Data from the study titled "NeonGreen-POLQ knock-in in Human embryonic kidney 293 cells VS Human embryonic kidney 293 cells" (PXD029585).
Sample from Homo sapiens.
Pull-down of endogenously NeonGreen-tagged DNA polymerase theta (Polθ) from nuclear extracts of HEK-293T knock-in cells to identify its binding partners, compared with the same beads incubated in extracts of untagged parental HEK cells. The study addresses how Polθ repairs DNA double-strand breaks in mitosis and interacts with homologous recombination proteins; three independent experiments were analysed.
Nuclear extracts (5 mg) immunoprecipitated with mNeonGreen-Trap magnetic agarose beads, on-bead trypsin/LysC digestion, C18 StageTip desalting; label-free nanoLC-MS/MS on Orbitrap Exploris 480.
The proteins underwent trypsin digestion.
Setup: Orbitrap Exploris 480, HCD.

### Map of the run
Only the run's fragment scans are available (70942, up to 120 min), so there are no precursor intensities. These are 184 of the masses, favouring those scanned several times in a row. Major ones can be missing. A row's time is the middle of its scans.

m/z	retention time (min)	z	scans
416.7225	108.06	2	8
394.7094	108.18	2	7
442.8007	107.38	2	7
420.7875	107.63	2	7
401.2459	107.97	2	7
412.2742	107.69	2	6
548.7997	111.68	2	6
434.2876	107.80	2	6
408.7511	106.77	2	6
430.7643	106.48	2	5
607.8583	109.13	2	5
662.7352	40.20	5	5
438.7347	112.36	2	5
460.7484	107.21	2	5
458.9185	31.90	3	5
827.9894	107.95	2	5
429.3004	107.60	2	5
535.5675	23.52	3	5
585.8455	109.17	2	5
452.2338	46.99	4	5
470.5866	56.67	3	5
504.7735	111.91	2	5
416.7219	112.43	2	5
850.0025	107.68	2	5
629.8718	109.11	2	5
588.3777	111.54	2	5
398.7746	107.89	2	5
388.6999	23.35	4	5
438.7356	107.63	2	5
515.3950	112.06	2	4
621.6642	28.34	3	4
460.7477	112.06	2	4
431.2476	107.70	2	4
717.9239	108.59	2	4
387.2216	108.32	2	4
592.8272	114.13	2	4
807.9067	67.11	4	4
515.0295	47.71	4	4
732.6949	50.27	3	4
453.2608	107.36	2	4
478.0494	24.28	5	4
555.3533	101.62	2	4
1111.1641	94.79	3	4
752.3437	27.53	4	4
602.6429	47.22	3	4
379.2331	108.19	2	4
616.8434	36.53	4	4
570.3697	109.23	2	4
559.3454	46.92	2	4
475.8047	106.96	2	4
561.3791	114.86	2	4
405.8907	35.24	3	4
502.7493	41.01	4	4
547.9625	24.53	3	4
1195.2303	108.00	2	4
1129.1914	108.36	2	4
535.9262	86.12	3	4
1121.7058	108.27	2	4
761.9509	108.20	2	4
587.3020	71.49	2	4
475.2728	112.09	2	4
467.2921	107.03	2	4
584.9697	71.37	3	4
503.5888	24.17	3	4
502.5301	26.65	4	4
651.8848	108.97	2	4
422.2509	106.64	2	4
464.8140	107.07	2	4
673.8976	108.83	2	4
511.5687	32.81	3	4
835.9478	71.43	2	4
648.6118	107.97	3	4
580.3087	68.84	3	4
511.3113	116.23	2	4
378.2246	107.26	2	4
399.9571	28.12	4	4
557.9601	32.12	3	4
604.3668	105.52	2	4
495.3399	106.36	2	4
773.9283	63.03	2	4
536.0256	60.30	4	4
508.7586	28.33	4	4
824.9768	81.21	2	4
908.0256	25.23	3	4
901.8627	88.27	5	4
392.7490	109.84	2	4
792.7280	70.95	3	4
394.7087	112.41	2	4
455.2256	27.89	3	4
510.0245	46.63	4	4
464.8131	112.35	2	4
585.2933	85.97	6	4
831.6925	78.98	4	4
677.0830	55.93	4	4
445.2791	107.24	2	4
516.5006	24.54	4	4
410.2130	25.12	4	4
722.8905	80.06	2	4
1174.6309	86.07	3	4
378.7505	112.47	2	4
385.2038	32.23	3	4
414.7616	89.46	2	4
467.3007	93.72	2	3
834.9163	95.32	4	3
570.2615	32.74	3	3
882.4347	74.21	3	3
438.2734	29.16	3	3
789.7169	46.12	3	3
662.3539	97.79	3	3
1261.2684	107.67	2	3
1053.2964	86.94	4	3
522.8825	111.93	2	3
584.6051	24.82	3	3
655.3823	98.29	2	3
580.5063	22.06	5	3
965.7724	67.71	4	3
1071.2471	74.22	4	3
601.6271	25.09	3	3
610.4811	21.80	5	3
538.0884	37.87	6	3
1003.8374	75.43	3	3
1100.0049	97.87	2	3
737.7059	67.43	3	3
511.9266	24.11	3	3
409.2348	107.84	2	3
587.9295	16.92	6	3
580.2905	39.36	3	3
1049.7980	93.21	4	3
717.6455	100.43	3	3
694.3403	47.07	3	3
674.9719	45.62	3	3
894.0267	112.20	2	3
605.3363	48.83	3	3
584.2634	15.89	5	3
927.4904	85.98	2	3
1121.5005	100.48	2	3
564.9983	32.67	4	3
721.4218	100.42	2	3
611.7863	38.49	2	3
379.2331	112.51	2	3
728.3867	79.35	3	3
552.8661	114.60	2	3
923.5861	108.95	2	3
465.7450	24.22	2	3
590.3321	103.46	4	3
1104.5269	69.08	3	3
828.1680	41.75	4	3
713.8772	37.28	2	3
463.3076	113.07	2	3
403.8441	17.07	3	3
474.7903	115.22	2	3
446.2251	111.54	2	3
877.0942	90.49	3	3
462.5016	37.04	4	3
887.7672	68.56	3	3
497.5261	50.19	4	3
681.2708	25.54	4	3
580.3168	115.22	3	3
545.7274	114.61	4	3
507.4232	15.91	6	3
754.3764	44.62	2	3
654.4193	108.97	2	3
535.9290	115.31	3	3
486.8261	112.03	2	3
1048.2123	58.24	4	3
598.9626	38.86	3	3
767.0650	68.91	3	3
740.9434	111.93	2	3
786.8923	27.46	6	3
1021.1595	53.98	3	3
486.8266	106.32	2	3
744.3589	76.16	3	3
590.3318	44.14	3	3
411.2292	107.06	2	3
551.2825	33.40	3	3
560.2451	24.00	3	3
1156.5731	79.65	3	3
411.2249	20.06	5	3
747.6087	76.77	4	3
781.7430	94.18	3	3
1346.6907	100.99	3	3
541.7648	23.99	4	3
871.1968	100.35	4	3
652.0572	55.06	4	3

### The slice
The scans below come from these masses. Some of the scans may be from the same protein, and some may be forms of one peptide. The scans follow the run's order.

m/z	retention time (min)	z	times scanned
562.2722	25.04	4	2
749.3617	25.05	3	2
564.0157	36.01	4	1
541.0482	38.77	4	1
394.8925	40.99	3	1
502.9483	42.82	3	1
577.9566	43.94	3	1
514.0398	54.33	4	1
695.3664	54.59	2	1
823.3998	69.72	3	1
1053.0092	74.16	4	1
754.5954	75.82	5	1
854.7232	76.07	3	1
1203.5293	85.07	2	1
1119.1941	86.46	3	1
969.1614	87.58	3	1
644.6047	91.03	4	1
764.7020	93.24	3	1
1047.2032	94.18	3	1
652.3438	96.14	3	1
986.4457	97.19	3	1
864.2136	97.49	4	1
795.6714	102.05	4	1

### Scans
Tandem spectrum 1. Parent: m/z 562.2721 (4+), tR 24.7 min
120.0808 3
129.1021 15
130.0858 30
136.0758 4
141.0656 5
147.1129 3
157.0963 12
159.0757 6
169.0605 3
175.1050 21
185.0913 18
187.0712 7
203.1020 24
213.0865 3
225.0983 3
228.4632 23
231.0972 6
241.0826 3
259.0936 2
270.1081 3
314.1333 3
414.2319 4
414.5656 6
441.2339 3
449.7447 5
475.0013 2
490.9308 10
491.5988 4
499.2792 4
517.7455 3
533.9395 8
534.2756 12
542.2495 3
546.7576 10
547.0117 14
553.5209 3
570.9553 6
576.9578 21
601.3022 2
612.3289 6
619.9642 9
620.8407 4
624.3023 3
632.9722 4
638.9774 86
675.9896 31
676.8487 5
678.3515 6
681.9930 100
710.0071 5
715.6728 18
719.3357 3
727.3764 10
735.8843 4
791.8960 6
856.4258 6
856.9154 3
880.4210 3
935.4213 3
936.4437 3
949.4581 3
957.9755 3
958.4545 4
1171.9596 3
Fragment matches: {"449.7447": "y8^2", "499.2792": "y9^2", "620.8407": "y11^2", "414.2319": "y11^3", "735.8843": "y13^2", "490.9308": "y13^3", "533.9395": "y14^3", "576.9578": "y15^3", "619.9642": "y16^3", "957.9755": "y17^2", "638.9774": "y17^3", "681.9930": "y18^3", "715.6728": "y19^3", "203.1020": "b2", "727.3764": "y6-NH3", "441.2339": "y8-NH3^2", "612.3289": "y11-NH3^2", "676.8487": "y12-NH3^2", "791.8960": "y14-NH3^2", "856.4258": "y15-NH3^2", "949.4581": "y17-NH3^2", "185.0913": "b2-H2O", "314.1333": "b3-H2O", "175.1050": "a2", "159.0757": "internal EG-CO", "169.0605": "internal EG-H2O", "187.0712": "internal EG", "213.0865": "internal TE-H2O", "231.0972": "internal TE", "241.0826": "internal EE-H2O", "259.0936": "internal EE", "534.2756": "y14^3 13C"}
Hits: {"TTEGEEETESRVPGSTRPQR": "99%"}
From: Nesprin-2 (SYNE2, Q8WXH0)

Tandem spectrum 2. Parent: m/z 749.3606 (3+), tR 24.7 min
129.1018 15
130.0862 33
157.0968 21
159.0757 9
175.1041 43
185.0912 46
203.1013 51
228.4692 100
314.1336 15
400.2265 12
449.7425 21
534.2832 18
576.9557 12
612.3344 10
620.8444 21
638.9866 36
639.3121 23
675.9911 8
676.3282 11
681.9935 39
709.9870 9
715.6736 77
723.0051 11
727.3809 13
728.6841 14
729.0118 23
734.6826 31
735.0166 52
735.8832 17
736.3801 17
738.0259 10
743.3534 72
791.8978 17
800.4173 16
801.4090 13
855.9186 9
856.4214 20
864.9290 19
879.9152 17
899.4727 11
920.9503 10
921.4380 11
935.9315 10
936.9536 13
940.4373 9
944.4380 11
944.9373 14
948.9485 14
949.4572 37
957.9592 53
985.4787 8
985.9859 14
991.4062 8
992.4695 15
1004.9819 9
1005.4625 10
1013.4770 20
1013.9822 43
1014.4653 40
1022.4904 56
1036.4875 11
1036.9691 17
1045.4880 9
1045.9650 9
Same neutral mass as scan 1, at another charge and at about the same time. The peaks in common include that scan's b2, y8^2, y11^2, y13^2, y17^2, y18^3 and y19^3.
Fragment matches: {"400.2265": "y3", "449.7425": "y8^2", "620.8444": "y11^2", "735.8832": "y13^2", "800.4173": "y14^2", "864.9290": "y15^2", "957.9592": "y17^2", "1022.4904": "y18^2", "681.9935": "y18^3", "715.6736": "y19^3", "203.1013": "b2", "1036.4875": "b19^2", "727.3809": "y6-NH3", "612.3344": "y11-NH3^2", "791.8978": "y14-NH3^2", "855.9186": "y15-H2O^2", "856.4214": "y15-NH3^2", "920.9503": "y16-NH3^2", "948.9485": "y17-H2O^2", "949.4572": "y17-NH3^2", "1013.4770": "y18-H2O^2", "1013.9822": "y18-NH3^2", "185.0912": "b2-H2O", "314.1336": "b3-H2O", "175.1041": "a2", "743.3534": "p-H2O^3", "736.3801": "y13^2 13C"}
Hits: {"TTEGEEETESRVPGSTRPQR": "90%"}
From: Nesprin-2 (SYNE2, Q8WXH0)

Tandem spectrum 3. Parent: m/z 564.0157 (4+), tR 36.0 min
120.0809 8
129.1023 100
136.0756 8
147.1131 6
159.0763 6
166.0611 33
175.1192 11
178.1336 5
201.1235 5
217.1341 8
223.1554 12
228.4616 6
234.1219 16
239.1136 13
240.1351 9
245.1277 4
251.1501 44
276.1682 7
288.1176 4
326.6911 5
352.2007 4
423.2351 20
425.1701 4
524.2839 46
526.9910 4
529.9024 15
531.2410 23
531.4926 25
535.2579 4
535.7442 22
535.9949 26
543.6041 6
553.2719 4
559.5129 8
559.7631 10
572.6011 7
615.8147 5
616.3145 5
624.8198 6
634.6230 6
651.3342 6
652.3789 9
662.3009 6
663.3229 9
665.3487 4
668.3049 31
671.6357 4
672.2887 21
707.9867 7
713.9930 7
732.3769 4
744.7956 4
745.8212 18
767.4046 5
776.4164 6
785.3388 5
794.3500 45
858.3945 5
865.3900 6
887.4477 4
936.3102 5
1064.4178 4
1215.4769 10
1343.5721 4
Fragment matches: {"175.1192": "y1", "745.8212": "y13^2", "794.3500": "y14^2", "529.9024": "y14^3", "858.3945": "y15^2", "572.6011": "y15^3", "634.6230": "y17^3", "668.3049": "y18^3", "713.9930": "y19^3", "535.7442": "y19^4", "251.1501": "b2", "352.2007": "b3", "785.3388": "y14-H2O^2", "223.1554": "a2", "559.5129": "p-H2O^4", "559.7631": "p-NH3^4", "288.1176": "internal TGE", "120.0809": "imm F", "136.0756": "imm Y", "535.9949": "y19^4 13C"}
Hits: {"IHTGEKPYACTACCKTFSHR": "90%"}
From: Zinc finger protein 69 homolog (ZFP69, Q49AA0)

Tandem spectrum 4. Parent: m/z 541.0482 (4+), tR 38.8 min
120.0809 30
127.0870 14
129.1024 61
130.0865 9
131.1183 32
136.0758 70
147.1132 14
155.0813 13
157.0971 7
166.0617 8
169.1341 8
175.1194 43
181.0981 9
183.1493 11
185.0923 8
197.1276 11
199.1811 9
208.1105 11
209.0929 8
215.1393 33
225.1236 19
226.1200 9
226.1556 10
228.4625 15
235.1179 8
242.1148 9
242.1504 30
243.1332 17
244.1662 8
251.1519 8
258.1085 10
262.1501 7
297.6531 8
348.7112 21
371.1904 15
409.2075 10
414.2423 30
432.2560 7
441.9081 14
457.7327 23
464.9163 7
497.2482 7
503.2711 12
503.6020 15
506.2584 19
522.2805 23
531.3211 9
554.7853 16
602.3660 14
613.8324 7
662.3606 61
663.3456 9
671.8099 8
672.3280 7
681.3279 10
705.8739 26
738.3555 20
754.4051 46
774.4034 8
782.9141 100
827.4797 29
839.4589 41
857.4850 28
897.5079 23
Fragment matches: {"175.1194": "y1", "432.2560": "y3", "531.3211": "y4", "602.3660": "y5", "827.4797": "y7", "414.2423": "y7^2", "613.8324": "y10^2", "662.3606": "y11^2", "441.9081": "y11^3", "705.8739": "y12^2", "754.4051": "y13^2", "503.2711": "y13^3", "782.9141": "y14^2", "522.2805": "y14^3", "839.4589": "y15^2", "242.1504": "b2", "371.1904": "b3", "774.4034": "y14-NH3^2", "225.1236": "b2-NH3", "127.0870": "internal GP-CO", "155.0813": "internal GP", "157.0971": "internal PS-CO", "185.0923": "internal PS", "215.1393": "internal EL-CO", "226.1200": "internal PQ", "242.1148": "internal GPS", "243.1332": "internal EL", "258.1085": "internal QE", "497.2482": "internal PQRD", "681.3279": "internal PSPQRD", "503.6020": "y13^3 13C"}
Hits: {"LQELLGPSPQRDPQAVKER": "99%"}
From: Zinc finger protein 263 (ZNF263, O14978)

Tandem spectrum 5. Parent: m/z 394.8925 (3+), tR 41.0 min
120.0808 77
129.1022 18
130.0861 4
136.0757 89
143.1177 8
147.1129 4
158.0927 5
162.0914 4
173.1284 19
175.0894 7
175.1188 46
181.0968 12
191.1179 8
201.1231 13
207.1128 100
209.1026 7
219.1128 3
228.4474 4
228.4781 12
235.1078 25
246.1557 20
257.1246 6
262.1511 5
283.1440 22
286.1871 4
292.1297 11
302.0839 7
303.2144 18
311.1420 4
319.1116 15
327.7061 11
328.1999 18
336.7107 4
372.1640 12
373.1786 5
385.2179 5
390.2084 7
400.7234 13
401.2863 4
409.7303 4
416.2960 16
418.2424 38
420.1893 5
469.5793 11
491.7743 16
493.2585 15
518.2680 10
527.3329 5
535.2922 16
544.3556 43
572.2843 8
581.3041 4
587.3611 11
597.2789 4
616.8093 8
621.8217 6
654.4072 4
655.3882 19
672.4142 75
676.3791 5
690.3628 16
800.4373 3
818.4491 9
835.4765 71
Fragment matches: {"175.1188": "y1", "303.2144": "y2", "416.2960": "y3", "544.3556": "y4", "672.4142": "y5", "336.7107": "y5^2", "835.4765": "y6", "418.2424": "y6^2", "491.7743": "y7^2", "535.2922": "y8^2", "201.1231": "b2", "158.0927": "y1-NH3", "286.1871": "y2-NH3", "527.3329": "y4-NH3", "655.3882": "y5-NH3", "328.1999": "y5-NH3^2", "818.4491": "y6-NH3", "409.7303": "y6-NH3^2", "173.1284": "a2", "207.1128": "internal SF-CO", "235.1078": "internal SF", "257.1246": "internal QQ", "292.1297": "internal YQ", "420.1893": "internal YQQ", "120.0808": "imm F", "136.0757": "imm Y"}
Hits: {"ISFYQQIKR": "99%"}
From: Nesprin-2 (SYNE2, Q8WXH0)

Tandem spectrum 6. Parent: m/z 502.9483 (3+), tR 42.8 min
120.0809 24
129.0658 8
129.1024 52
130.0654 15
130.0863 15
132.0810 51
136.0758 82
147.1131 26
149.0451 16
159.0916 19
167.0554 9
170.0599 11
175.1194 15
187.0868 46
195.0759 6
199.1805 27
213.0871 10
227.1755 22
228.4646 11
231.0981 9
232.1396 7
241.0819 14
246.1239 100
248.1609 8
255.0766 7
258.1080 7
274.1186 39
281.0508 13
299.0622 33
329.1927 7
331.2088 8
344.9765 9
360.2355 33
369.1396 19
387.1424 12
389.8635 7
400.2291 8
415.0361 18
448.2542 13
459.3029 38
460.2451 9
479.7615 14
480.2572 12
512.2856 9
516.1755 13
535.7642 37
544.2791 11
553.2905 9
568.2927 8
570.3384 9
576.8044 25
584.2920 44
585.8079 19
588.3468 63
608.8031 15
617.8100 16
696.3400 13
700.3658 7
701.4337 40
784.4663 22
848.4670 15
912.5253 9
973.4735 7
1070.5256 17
Fragment matches: {"175.1194": "y1", "329.1927": "y3", "700.3658": "y7", "973.4735": "y10", "1070.5256": "y11", "535.7642": "y11^2", "584.2920": "y12^2", "389.8635": "y12^3", "227.1755": "b2", "199.1805": "a2"}
Hits: {"LLLPPGTDGGKEGPR": "90%"}
From: Nesprin-2 (SYNE2, Q8WXH0)
Further peaks fit a co-eluting peptide: SWEEQM(+15.99)IEVGRK, charge 3, m/z 503.24; its peaks: y1 147.1131, b2 274.1186, y3 360.2355, y4 459.3029, y5 588.3468, y6 701.4337, y7 848.4670

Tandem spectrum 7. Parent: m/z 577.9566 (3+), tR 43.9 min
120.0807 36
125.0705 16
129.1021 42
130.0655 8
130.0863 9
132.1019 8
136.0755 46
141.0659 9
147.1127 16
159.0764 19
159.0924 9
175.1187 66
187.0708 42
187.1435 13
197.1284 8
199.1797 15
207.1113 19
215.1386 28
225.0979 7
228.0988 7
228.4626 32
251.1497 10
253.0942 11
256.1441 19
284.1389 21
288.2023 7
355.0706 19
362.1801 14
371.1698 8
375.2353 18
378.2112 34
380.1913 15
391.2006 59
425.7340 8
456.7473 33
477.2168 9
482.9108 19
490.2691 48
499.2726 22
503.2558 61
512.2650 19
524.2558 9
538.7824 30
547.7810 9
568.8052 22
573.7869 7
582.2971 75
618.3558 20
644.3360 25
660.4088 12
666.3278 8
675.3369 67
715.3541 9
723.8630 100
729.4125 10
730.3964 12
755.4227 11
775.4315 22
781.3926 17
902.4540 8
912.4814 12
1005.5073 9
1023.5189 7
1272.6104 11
Fragment matches: {"175.1187": "y1", "524.2558": "y4", "425.7340": "y7^2", "538.7824": "y9^2", "582.2971": "y10^2", "675.3369": "y11^2", "723.8630": "y12^2", "482.9108": "y12^3", "187.0708": "b2", "573.7869": "y10-NH3^2", "666.3278": "y11-H2O^2", "715.3541": "y12-NH3^2", "159.0764": "a2", "371.1698": "internal PWS", "159.0924": "imm W"}
Hits: {"GEVPWSPELGRPHDR": "99%"}
From: Zinc finger protein 263 (ZNF263, O14978)

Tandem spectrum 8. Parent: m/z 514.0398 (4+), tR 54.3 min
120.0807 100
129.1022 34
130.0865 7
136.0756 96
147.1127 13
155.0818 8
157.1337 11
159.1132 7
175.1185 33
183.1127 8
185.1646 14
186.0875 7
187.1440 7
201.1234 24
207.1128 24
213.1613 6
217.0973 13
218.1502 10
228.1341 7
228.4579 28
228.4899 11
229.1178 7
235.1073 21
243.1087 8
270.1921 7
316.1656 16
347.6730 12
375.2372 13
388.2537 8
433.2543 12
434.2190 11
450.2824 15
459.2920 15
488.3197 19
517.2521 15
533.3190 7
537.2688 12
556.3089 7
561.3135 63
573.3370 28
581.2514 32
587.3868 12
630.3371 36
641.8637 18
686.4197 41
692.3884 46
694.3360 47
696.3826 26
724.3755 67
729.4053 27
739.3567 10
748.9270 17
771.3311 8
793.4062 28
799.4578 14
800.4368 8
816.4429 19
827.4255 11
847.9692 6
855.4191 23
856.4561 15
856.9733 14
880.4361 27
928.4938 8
Fragment matches: {"175.1185": "y1", "641.8637": "y11^2", "692.3884": "y12^2", "748.9270": "y13^2", "799.4578": "y14^2", "229.1178": "b2", "847.9692": "y15-NH3^2", "201.1234": "a2"}
Hits: {"LDINTLTGEERVPVVNKR": "90%"}
From: Chromodomain-helicase-DNA-binding protein 7 (CHD7, Q9P2D1)
Further peaks fit a co-eluting peptide: FSVLM(+15.99)QMR, charge 2, m/z 514.26; its peaks: b2 235.1073, y3 434.2190, y4 581.2514, y5 694.3360, y6 793.4062, y7 880.4361

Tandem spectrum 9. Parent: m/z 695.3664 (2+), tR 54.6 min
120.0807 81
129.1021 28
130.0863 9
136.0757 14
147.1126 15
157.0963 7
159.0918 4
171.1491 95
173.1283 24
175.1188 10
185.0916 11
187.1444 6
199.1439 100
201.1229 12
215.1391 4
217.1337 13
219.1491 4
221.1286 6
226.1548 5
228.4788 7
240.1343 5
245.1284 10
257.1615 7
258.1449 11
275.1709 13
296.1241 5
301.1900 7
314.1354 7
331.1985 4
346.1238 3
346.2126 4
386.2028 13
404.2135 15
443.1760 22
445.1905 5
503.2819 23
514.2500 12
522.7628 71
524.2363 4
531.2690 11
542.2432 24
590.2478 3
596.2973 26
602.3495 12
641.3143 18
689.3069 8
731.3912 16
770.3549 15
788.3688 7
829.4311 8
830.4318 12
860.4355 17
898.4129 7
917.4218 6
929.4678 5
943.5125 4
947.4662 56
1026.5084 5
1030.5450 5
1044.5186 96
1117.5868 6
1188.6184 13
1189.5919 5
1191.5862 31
Fragment matches: no assignments
Hits: not identified

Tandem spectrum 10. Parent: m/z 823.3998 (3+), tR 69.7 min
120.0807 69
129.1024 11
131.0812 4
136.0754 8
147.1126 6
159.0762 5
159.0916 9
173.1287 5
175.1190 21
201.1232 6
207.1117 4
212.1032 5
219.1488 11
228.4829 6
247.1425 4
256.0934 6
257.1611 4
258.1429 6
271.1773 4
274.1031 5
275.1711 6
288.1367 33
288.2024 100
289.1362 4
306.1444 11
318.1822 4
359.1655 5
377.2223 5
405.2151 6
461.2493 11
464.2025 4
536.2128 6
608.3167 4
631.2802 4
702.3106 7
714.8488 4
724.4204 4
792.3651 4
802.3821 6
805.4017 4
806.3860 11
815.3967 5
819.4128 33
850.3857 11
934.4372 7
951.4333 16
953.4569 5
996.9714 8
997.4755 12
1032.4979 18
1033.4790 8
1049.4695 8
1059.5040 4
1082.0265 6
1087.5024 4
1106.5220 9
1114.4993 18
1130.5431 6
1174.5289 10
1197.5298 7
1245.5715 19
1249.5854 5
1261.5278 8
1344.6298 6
Fragment matches: {"147.1126": "y1", "275.1711": "y2", "461.2493": "y3", "608.3167": "y4", "819.4128": "y6", "934.4372": "y7", "1049.4695": "y8", "1249.5854": "y10", "953.4569": "y16^2", "996.9714": "y17^2", "1032.4979": "y18^2", "1082.0265": "y19^2", "159.0762": "b2", "306.1444": "b3", "405.2151": "b4", "1106.5220": "b11", "129.1024": "y1-H2O", "257.1611": "y2-H2O", "258.1429": "y2-NH3", "802.3821": "y6-NH3", "288.1367": "b3-H2O", "131.0812": "a2", "173.1287": "internal IS-CO", "201.1232": "internal IS", "212.1032": "internal PN", "219.1488": "internal FV-CO", "247.1425": "internal FV", "318.1822": "internal FVA", "120.0807": "imm F", "159.0916": "imm W", "997.4755": "y17^2 13C"}
Hits: {"ASFVASGNRTDISLDDPNFWQK": "99%"}
From: Chromodomain-helicase-DNA-binding protein 7 (CHD7, Q9P2D1) (or a close relative)
Further peaks fit a co-eluting peptide: GTDIM(+15.99)YTGTLDCWR, charge 2, m/z 824.36; its peaks: y1 175.1190, b3 274.1031, y7 850.3857, y8 951.4333, y9 1114.4993, y10 1261.5278

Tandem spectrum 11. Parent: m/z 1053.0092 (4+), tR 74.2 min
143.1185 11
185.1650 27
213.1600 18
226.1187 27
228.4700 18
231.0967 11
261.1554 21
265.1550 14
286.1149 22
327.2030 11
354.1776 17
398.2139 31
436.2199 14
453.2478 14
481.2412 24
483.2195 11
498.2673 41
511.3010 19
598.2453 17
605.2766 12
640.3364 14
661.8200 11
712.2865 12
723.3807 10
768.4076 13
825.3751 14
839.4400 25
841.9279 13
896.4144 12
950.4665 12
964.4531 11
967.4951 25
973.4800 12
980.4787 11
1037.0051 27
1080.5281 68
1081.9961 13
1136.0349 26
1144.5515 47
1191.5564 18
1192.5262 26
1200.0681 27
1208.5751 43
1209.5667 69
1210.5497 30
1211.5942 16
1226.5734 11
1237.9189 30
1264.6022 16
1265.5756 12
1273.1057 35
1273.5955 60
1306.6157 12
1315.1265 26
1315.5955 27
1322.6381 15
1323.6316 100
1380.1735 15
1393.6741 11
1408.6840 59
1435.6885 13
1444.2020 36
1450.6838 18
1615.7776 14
Fragment matches: {"261.1554": "y2", "398.2139": "y3", "511.3010": "y4", "640.3364": "y5", "768.4076": "y6", "839.4400": "y7", "967.4951": "y8", "841.9279": "y13^2", "1037.0051": "y17^2", "1080.5281": "y18^2", "1144.5515": "y19^2", "1208.5751": "y20^2", "1273.1057": "y21^2", "1323.6316": "y22^2", "1380.1735": "y23^2", "1408.6840": "y24^2", "1444.2020": "y25^2", "1237.9189": "y33^3", "213.1600": "b2", "327.2030": "b3", "498.2673": "b5", "723.3807": "b7", "980.4787": "b9", "1209.5667": "b12", "1322.6381": "b13", "1393.6741": "b14", "1450.6838": "b15", "950.4665": "y8-NH3", "661.8200": "y11-H2O^2", "964.4531": "y15-NH3^2", "1136.0349": "y19-NH3^2", "1200.0681": "y20-NH3^2", "1264.6022": "y21-NH3^2", "1315.1265": "y22-NH3^2", "1435.6885": "y25-NH3^2", "481.2412": "b5-NH3", "1191.5564": "b12-H2O", "1192.5262": "b12-NH3", "185.1650": "a2", "226.1187": "internal PQ", "231.0967": "internal TE", "286.1149": "internal NGN", "354.1776": "internal PQQ", "483.2195": "internal PQQE", "598.2453": "internal PQQED"}
Hits: {"VLNGNPQQEDGGLAGITEQQSGAFDRWEMIQAQELHNK": "99%"}
From: Nesprin-2 (SYNE2, Q8WXH0)

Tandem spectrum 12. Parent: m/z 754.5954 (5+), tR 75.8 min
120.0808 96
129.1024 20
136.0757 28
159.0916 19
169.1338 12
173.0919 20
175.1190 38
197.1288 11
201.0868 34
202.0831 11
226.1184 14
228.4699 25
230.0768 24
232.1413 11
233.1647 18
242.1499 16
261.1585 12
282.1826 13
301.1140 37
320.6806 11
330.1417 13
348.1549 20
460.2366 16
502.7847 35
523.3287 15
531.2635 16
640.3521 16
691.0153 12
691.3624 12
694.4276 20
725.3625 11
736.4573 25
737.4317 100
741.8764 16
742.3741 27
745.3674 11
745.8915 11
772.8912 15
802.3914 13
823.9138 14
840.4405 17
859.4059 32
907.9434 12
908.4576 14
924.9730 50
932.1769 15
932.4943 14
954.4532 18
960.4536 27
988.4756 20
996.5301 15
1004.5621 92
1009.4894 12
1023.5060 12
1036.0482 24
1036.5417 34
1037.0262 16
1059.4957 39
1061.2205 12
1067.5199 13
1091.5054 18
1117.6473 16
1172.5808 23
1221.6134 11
Fragment matches: {"175.1190": "y1", "640.3521": "y5", "320.6806": "y5^2", "1004.5621": "y9", "502.7847": "y9^2", "1117.6473": "y10", "1036.0482": "y19^2", "201.0868": "b2", "348.1549": "b3", "330.1417": "b3-H2O", "173.0919": "a2", "120.0808": "imm F", "1036.5417": "y19^2 13C"}
Hits: {"EAFLQNSSVLDRLPQPAESSTHMLLPGPLHSLQR": "60%"}
From: Nesprin-2 (SYNE2, Q8WXH0), if the peptide is right

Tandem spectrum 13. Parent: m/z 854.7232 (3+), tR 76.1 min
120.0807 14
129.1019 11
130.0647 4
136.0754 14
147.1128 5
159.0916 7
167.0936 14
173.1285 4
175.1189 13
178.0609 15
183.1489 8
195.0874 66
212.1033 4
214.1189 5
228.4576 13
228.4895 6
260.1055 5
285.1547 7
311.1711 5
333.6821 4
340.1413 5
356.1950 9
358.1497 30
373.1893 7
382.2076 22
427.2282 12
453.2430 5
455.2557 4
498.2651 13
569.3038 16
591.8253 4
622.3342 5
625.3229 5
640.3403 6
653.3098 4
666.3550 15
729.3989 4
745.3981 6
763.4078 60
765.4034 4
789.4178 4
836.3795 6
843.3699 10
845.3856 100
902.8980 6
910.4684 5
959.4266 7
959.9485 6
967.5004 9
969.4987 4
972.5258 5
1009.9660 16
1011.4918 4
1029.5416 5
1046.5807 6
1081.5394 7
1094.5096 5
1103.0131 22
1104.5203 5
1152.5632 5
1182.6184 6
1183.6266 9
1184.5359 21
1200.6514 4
Fragment matches: {"175.1189": "y1", "622.3342": "y5", "653.3098": "y10^2", "845.3856": "y14^2", "902.8980": "y15^2", "1009.9660": "y17^2", "1103.0131": "y18^2", "1184.5359": "y19^2", "195.0874": "b2", "358.1497": "b3", "836.3795": "y14-H2O^2", "340.1413": "b3-H2O", "167.0936": "a2", "120.0807": "imm F", "136.0754": "imm Y", "159.0916": "imm W"}
Hits: {"GHYWTIDPASEFMFEEGSFRR": "90%"}
From: Forkhead box protein F2 (FOXF2, Q12947) (or a close relative)

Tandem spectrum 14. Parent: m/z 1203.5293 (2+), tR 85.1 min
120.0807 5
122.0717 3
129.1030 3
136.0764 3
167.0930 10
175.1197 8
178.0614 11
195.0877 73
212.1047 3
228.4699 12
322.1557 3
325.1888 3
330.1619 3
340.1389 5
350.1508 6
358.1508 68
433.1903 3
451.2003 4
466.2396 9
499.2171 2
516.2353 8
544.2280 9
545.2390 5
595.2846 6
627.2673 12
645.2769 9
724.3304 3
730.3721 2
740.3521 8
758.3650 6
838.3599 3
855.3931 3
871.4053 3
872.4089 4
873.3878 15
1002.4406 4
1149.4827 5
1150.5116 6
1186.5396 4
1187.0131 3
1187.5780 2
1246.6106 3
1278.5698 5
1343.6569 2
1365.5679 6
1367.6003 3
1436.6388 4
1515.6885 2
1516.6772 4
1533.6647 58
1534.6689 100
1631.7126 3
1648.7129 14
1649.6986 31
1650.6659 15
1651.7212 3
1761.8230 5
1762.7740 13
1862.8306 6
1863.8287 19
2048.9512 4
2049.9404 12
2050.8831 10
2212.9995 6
Compared with scan 13, this peptide measures about 156.10 Da lighter. Recurring here: that scan's b2, b3 and y1. Shifted by that mass: that scan's y5 to 466.2396 (y4 here).
Fragment matches: {"175.1197": "y1", "466.2396": "y4", "595.2846": "y5", "724.3304": "y6", "871.4053": "y7", "1002.4406": "y8", "1149.4827": "y9", "1278.5698": "y10", "1365.5679": "y11", "1436.6388": "y12", "1533.6647": "y13", "1648.7129": "y14", "1862.8306": "y16", "195.0877": "b2", "358.1508": "b3", "544.2280": "b4", "645.2769": "b5", "758.3650": "b6", "873.3878": "b7", "340.1389": "b3-H2O", "627.2673": "b5-H2O", "740.3521": "b6-H2O", "855.3931": "b7-H2O", "167.0930": "a2", "330.1619": "a3", "516.2353": "a4", "730.3721": "a6", "322.1557": "internal YW-CO", "350.1508": "internal YW", "433.1903": "internal YWT-H2O", "451.2003": "internal YWT", "120.0807": "imm F", "136.0764": "imm Y", "1534.6689": "y13 13C"}
Hits: {"GHYWTIDPASEFMFEEGSFR": "99%"}
From: Forkhead box protein F2 (FOXF2, Q12947) (or a close relative)

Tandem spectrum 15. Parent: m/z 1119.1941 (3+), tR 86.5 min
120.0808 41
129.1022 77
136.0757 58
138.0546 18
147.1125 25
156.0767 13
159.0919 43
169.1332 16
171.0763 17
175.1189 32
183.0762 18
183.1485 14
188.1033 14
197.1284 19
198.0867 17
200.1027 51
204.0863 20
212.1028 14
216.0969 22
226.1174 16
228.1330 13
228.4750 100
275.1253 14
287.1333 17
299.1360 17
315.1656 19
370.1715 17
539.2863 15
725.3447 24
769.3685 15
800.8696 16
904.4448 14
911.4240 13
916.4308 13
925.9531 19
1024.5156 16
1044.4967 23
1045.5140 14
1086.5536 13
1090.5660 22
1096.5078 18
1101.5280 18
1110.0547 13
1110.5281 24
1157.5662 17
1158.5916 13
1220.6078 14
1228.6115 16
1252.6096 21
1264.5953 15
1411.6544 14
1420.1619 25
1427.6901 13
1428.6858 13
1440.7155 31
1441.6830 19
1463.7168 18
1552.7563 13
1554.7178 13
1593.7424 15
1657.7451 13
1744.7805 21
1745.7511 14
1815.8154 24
Fragment matches: {"147.1125": "y1", "769.3685": "y6", "1044.4967": "y8", "1157.5662": "y9", "1228.6115": "y10", "1657.7451": "y14", "1744.7805": "y15", "1815.8154": "y16", "1420.1619": "y25^2", "200.1027": "b2", "287.1333": "b3", "129.1022": "y1-H2O", "1411.6544": "y25-NH3^2", "183.0762": "b2-NH3", "370.1715": "b4-H2O", "1593.7424": "b15-NH3", "120.0808": "imm F", "136.0757": "imm Y", "159.0919": "imm W"}
Hits: {"AQSTQPVVQDADWLASCNPDALFQEDSYKK selected as M+1": "90%"}
From: Chromodomain-helicase-DNA-binding protein 7 (CHD7, Q9P2D1)

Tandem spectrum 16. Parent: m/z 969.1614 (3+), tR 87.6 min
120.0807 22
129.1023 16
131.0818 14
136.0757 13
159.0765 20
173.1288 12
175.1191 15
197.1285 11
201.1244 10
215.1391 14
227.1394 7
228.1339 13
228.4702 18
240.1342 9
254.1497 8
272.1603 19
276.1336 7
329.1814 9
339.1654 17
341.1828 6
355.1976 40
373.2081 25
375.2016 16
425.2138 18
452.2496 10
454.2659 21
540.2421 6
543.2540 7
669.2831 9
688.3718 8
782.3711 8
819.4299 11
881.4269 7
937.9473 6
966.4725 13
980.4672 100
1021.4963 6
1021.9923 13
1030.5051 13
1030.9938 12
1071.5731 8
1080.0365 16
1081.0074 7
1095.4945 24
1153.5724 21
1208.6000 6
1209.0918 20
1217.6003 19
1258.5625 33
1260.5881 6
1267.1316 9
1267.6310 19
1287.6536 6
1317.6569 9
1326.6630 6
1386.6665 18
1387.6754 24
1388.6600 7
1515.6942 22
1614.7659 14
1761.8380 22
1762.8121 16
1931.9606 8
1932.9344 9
Fragment matches: {"175.1191": "y1", "425.2138": "y3", "540.2421": "y4", "669.2831": "y5", "782.3711": "y6", "980.4672": "y8", "1095.4945": "y9", "1258.5625": "y10", "1386.6665": "y11", "1515.6942": "y12", "1614.7659": "y13", "1761.8380": "y14", "881.4269": "y14^2", "966.4725": "y16^2", "1030.5051": "y17^2", "1080.0365": "y18^2", "1153.5724": "y19^2", "1217.6003": "y20^2", "1267.1316": "y21^2", "1317.6569": "y22^2", "159.0765": "b2", "272.1603": "b3", "373.2081": "b4", "1021.4963": "y17-H2O^2", "1021.9923": "y17-NH3^2", "1208.6000": "y20-H2O^2", "1209.0918": "y20-NH3^2", "254.1497": "b3-H2O", "355.1976": "b4-H2O", "454.2659": "b5-H2O", "131.0818": "a2", "173.1288": "internal TV-CO", "197.1285": "internal LT-H2O", "201.1244": "internal TV", "215.1391": "internal LT", "228.1339": "internal VQ", "276.1336": "internal QF", "329.1814": "internal TVQ", "375.2016": "internal VQF", "120.0807": "imm F", "136.0757": "imm Y", "1267.6310": "y21^2 13C", "1387.6754": "y11 13C"}
Hits: {"SALTVQFVQGIFVEKYDPTIEDSYR": "99%"}
From: Ras-related protein Rap-1A (RAP1A, P62834) (or a close relative)

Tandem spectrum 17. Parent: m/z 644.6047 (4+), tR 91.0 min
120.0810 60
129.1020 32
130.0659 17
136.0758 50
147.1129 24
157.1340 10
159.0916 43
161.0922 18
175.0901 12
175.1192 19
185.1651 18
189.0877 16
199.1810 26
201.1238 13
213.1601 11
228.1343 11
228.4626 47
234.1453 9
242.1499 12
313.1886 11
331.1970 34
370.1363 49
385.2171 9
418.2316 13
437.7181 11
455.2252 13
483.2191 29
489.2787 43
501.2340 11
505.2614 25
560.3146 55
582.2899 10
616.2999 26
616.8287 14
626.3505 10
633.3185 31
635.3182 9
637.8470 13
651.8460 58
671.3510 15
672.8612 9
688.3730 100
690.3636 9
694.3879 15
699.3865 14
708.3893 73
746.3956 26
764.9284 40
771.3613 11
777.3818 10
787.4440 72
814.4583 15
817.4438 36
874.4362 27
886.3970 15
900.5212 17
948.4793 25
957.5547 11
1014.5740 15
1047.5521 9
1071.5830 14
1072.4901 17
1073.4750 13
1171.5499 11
Fragment matches: {"147.1129": "y1", "234.1453": "y2", "331.1970": "y3", "418.2316": "y4", "505.2614": "y5", "633.3185": "y6", "746.3956": "y7", "817.4438": "y8", "948.4793": "y9", "1047.5521": "y10", "651.8460": "b11^2", "708.3893": "b12^2", "764.9284": "b13^2", "814.4583": "b14^2", "129.1020": "y1-H2O", "313.1886": "y3-H2O", "616.2999": "y6-NH3", "688.3730": "b6-NH3", "699.3865": "b12-H2O^2", "185.1651": "internal IV-CO", "213.1601": "internal IV", "242.1499": "internal IQ", "136.0758": "imm Y"}
Hits: {"RPEKPPYSYIALIVMAIQSSPSK": "99%"}
From: Forkhead box protein F2 (FOXF2, Q12947)

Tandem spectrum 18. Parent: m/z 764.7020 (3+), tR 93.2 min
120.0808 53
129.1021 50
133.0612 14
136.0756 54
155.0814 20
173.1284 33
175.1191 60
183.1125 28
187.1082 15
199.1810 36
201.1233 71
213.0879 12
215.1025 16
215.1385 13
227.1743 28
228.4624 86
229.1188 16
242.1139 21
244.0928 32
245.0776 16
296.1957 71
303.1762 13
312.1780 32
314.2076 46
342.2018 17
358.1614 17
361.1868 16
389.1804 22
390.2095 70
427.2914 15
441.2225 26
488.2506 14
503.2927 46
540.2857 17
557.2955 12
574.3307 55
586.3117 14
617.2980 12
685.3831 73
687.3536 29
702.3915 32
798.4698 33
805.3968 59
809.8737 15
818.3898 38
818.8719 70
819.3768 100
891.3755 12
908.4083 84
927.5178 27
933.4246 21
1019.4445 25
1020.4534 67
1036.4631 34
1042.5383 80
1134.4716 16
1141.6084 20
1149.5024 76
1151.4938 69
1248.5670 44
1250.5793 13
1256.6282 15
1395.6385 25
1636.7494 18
Fragment matches: {"175.1191": "y1", "303.1762": "y2", "390.2095": "y3", "503.2927": "y4", "574.3307": "y5", "702.3915": "y6", "805.3968": "y7", "908.4083": "y8", "1036.4631": "y9", "1151.4938": "y10", "586.3117": "b5", "685.3831": "b6", "798.4698": "b7", "927.5178": "b8", "1042.5383": "b9", "1141.6084": "b10", "1256.6282": "b11", "557.2955": "y5-NH3", "891.3755": "y8-NH3", "1019.4445": "y9-NH3", "1134.4716": "y10-NH3", "342.2018": "internal VLE", "358.1614": "internal LED"}
Hits: {"KTLDQVLEDVDQCCQALSQR": "99%"}
From: Metaxin-2 (MTX2, O75431)

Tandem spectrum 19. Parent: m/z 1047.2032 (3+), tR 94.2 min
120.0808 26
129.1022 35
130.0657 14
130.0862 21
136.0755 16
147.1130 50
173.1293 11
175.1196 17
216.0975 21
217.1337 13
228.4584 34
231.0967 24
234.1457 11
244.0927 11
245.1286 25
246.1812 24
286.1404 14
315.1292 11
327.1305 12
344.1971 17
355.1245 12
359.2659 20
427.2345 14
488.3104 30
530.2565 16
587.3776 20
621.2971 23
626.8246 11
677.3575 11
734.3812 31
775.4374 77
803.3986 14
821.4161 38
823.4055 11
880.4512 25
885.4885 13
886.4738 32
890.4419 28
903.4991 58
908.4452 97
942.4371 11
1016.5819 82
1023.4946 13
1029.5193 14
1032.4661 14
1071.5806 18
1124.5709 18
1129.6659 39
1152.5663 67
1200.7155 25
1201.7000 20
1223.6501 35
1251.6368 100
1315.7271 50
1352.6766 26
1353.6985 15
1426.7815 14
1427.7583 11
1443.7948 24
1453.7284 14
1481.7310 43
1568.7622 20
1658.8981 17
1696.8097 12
Fragment matches: {"147.1130": "y1", "246.1812": "y2", "359.2659": "y3", "488.3104": "y4", "587.3776": "y5", "775.4374": "y7", "903.4991": "y8", "1016.5819": "y9", "1129.6659": "y10", "1200.7155": "y11", "1315.7271": "y12", "1443.7948": "y13", "1658.8981": "y15", "621.2971": "b5", "734.3812": "b6", "821.4161": "b7", "908.4452": "b8", "1152.5663": "b10", "1251.6368": "b11", "1352.6766": "b12", "1481.7310": "b13", "1568.7622": "b14", "1696.8097": "b15", "129.1022": "y1-H2O", "130.0862": "y1-NH3", "885.4885": "y8-H2O", "886.4738": "y8-NH3", "1426.7815": "y13-NH3", "803.3986": "b7-H2O", "890.4419": "b8-H2O", "880.4512": "a8", "1124.5709": "a10", "1223.6501": "a11", "1453.7284": "a13", "216.0975": "internal SQ", "217.1337": "internal PF-CO", "231.0967": "internal TE", "244.0927": "internal QD", "245.1286": "internal PF", "315.1292": "internal QDA", "344.1971": "internal PFV", "120.0808": "imm F", "136.0755": "imm Y"}
Hits: {"ARYTELSSPFVTESQQDALLQGMVELVK": "99%"}
From: Nesprin-2 (SYNE2, Q8WXH0)

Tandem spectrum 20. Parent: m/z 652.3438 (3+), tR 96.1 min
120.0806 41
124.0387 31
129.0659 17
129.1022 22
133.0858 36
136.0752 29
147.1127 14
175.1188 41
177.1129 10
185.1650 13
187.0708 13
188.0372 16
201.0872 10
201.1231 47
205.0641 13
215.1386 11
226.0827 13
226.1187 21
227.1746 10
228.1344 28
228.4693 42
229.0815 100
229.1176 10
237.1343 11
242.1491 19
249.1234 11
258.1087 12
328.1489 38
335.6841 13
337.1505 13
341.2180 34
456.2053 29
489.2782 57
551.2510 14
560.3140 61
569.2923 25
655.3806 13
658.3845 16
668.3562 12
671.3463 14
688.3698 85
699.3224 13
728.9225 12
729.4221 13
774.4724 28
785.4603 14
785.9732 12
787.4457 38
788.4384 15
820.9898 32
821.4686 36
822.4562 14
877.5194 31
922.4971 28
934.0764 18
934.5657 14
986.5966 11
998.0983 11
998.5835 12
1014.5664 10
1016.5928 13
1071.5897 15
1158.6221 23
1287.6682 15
Fragment matches: {"147.1127": "y1", "774.4724": "y7", "1016.5928": "y9", "922.4971": "y16^2", "337.1505": "b3", "551.2510": "b5", "129.1022": "y1-H2O", "998.5835": "y9-H2O"}
Hits: {"(-17.03)-QPQVDM(+15.99)LQEISNSLLIK": "90%"}
From: Nesprin-2 (SYNE2, Q8WXH0)

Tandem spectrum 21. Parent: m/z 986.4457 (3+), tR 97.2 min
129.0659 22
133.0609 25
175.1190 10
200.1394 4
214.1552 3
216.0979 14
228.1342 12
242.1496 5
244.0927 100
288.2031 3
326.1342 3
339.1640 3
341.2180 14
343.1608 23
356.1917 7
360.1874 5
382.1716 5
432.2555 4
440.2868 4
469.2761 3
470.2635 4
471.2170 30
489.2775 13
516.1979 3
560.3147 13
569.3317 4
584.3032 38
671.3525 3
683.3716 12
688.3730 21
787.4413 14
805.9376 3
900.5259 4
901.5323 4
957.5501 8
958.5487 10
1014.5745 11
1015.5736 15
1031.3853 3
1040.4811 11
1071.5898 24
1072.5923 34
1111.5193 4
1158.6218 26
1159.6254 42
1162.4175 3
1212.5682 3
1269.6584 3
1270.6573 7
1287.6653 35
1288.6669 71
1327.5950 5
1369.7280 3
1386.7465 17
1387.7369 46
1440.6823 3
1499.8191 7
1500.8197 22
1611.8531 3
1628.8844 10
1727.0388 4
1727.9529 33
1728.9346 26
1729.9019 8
Fragment matches: {"175.1190": "y1", "1040.4811": "y9", "1111.5193": "y10", "1212.5682": "y11", "1327.5950": "y12", "1440.6823": "y13", "228.1342": "b2", "339.1640": "b3", "200.1394": "a2"}
Hits: {"QVE(-18.01)VDCQQCM(+15.99)LEILDTAGTEQFTAMR": "15%", "QVEVD(-18.01)CQQCM(+15.99)LEILDTAGTEQFTAMR": "15%", "QVEVDCQQCM(+15.99)LE(-18.01)ILDTAGTEQFTAMR": "10%"}
From: Ras-related protein Rap-1A (RAP1A, P62834), if the peptide is right

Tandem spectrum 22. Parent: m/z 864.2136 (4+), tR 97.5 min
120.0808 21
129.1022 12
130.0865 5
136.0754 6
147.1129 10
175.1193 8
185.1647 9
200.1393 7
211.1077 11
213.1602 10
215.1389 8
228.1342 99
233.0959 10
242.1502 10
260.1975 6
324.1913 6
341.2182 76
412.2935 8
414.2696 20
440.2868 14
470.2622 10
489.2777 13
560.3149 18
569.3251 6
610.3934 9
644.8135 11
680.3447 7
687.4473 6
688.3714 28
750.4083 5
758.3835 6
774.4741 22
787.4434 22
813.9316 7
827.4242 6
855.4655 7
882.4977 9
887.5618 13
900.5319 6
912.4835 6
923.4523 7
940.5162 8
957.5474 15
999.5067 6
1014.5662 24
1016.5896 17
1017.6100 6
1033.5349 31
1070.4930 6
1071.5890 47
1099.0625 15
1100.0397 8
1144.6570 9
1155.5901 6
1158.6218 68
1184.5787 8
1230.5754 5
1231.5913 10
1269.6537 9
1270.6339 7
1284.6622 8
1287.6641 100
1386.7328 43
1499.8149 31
Against scan 20, the neutral mass is about 1498.82 Da heavier. Recurring here: that scan's y1, y7 and y9.
Fragment matches: {"147.1129": "y1", "260.1975": "y2", "687.4473": "y6", "774.4741": "y7", "887.5618": "y8", "1016.5896": "y9", "1144.6570": "y10", "813.9316": "b13^2", "1033.5349": "b17^2", "1099.0625": "b18^2", "1155.5901": "b19^2", "129.1022": "y1-H2O", "130.0865": "y1-NH3", "215.1389": "a2"}
Hits: {"ELMQLEKELVERQPQVDMLQEISNSLLIK": "90%"}
From: Nesprin-2 (SYNE2, Q8WXH0)

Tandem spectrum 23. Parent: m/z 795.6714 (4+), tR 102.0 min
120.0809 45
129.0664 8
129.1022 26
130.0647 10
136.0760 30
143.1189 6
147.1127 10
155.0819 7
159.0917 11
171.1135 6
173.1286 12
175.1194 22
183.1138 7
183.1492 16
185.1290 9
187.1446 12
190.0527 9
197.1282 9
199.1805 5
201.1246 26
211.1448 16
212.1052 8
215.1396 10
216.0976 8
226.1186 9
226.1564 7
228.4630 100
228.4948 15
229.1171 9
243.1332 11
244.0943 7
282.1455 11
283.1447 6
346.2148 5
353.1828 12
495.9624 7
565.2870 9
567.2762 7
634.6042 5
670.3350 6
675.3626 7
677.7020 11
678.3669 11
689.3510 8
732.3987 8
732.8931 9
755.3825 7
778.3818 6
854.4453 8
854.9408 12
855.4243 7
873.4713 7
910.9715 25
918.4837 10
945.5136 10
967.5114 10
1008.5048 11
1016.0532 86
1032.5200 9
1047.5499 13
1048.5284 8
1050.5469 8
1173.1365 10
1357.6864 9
Fragment matches: {"175.1194": "y1", "346.2148": "y5^2", "732.3987": "y12^2", "854.4453": "y14^2", "910.9715": "y15^2", "967.5114": "y16^2", "1016.0532": "y17^2", "677.7020": "y17^3", "1173.1365": "y21^2", "216.0976": "b2", "918.4837": "y7-NH3", "689.3510": "b6-NH3", "1032.5200": "b10-H2O", "120.0809": "imm F", "136.0760": "imm Y", "854.9408": "y14^2 13C"}
Hits: {"QSYLTLESGAVPLLEDTASRIDELFQKR": "90%"}
From: Nesprin-2 (SYNE2, Q8WXH0)

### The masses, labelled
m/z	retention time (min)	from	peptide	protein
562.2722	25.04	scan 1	TTEGEEETESRVPGSTRPQR	SYNE2
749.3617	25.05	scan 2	TTEGEEETESRVPGSTRPQR	SYNE2
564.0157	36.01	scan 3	IHTGEKPYACTACCKTFSHR	ZFP69
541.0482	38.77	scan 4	LQELLGPSPQRDPQAVKER	ZNF263
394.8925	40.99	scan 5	ISFYQQIKR	SYNE2
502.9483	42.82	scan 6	LLLPPGTDGGKEGPR	SYNE2
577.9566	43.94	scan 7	GEVPWSPELGRPHDR	ZNF263
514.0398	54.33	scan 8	LDINTLTGEERVPVVNKR	CHD7
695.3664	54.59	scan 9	unassigned	-
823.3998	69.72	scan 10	ASFVASGNRTDISLDDPNFWQK	CHD7 (or a close relative)
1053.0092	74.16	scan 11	VLNGNPQQEDGGLAGITEQQSGAFDRWEMIQAQELHNK	SYNE2
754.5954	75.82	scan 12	EAFLQNSSVLDRLPQPAESSTHMLLPGPLHSLQR (uncertain)	SYNE2, if the peptide is right
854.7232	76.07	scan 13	GHYWTIDPASEFMFEEGSFRR	FOXF2 (or a close relative)
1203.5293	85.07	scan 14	GHYWTIDPASEFMFEEGSFR	FOXF2 (or a close relative)
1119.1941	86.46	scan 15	AQSTQPVVQDADWLASCNPDALFQEDSYKK selected as M+1	CHD7
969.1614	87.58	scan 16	SALTVQFVQGIFVEKYDPTIEDSYR	RAP1A (or a close relative)
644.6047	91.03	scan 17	RPEKPPYSYIALIVMAIQSSPSK	FOXF2
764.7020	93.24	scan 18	KTLDQVLEDVDQCCQALSQR	MTX2
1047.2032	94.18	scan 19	ARYTELSSPFVTESQQDALLQGMVELVK	SYNE2
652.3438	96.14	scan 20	(-17.03)-QPQVDM(+15.99)LQEISNSLLIK	SYNE2
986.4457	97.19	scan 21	QVE(-18.01)VDCQQCM(+15.99)LEILDTAGTEQFTAMR (only a guess)	RAP1A, if the peptide is right
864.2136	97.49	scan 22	ELMQLEKELVERQPQVDMLQEISNSLLIK	SYNE2
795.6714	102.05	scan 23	QSYLTLESGAVPLLEDTASRIDELFQKR	SYNE2

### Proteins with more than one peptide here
- Scans 1, 2, 5, 6, 11, 19, 20, 22 and 23: 8 peptides of Nesprin-2 (SYNE2, Q8WXH0). These scans cover residues 4725-4752, 4878-4886, 5231-5258, 6494-6546, 6705-6733 and 6807-6826 of its 6885 residues. Scan 12 may belong here too.
- Scans 4 and 7: 2 peptides of Zinc finger protein 263 (ZNF263, O14978). These scans cover residues 171-189 and 326-340 of its 683 residues.
- Scans 8, 10 and 15: 3 peptides of Chromodomain-helicase-DNA-binding protein 7 (CHD7, Q9P2D1). These scans cover residues 1512-1533, 1700-1729 and 2636-2653 of its 2997 residues. 1 of the peptides could also come from a close relative.
- Scans 13, 14 and 17: 3 peptides of Forkhead box protein F2 (FOXF2, Q12947). These scans cover residues 97-119 and 171-191 of its 444 residues. 2 of the peptides could also come from a close relative.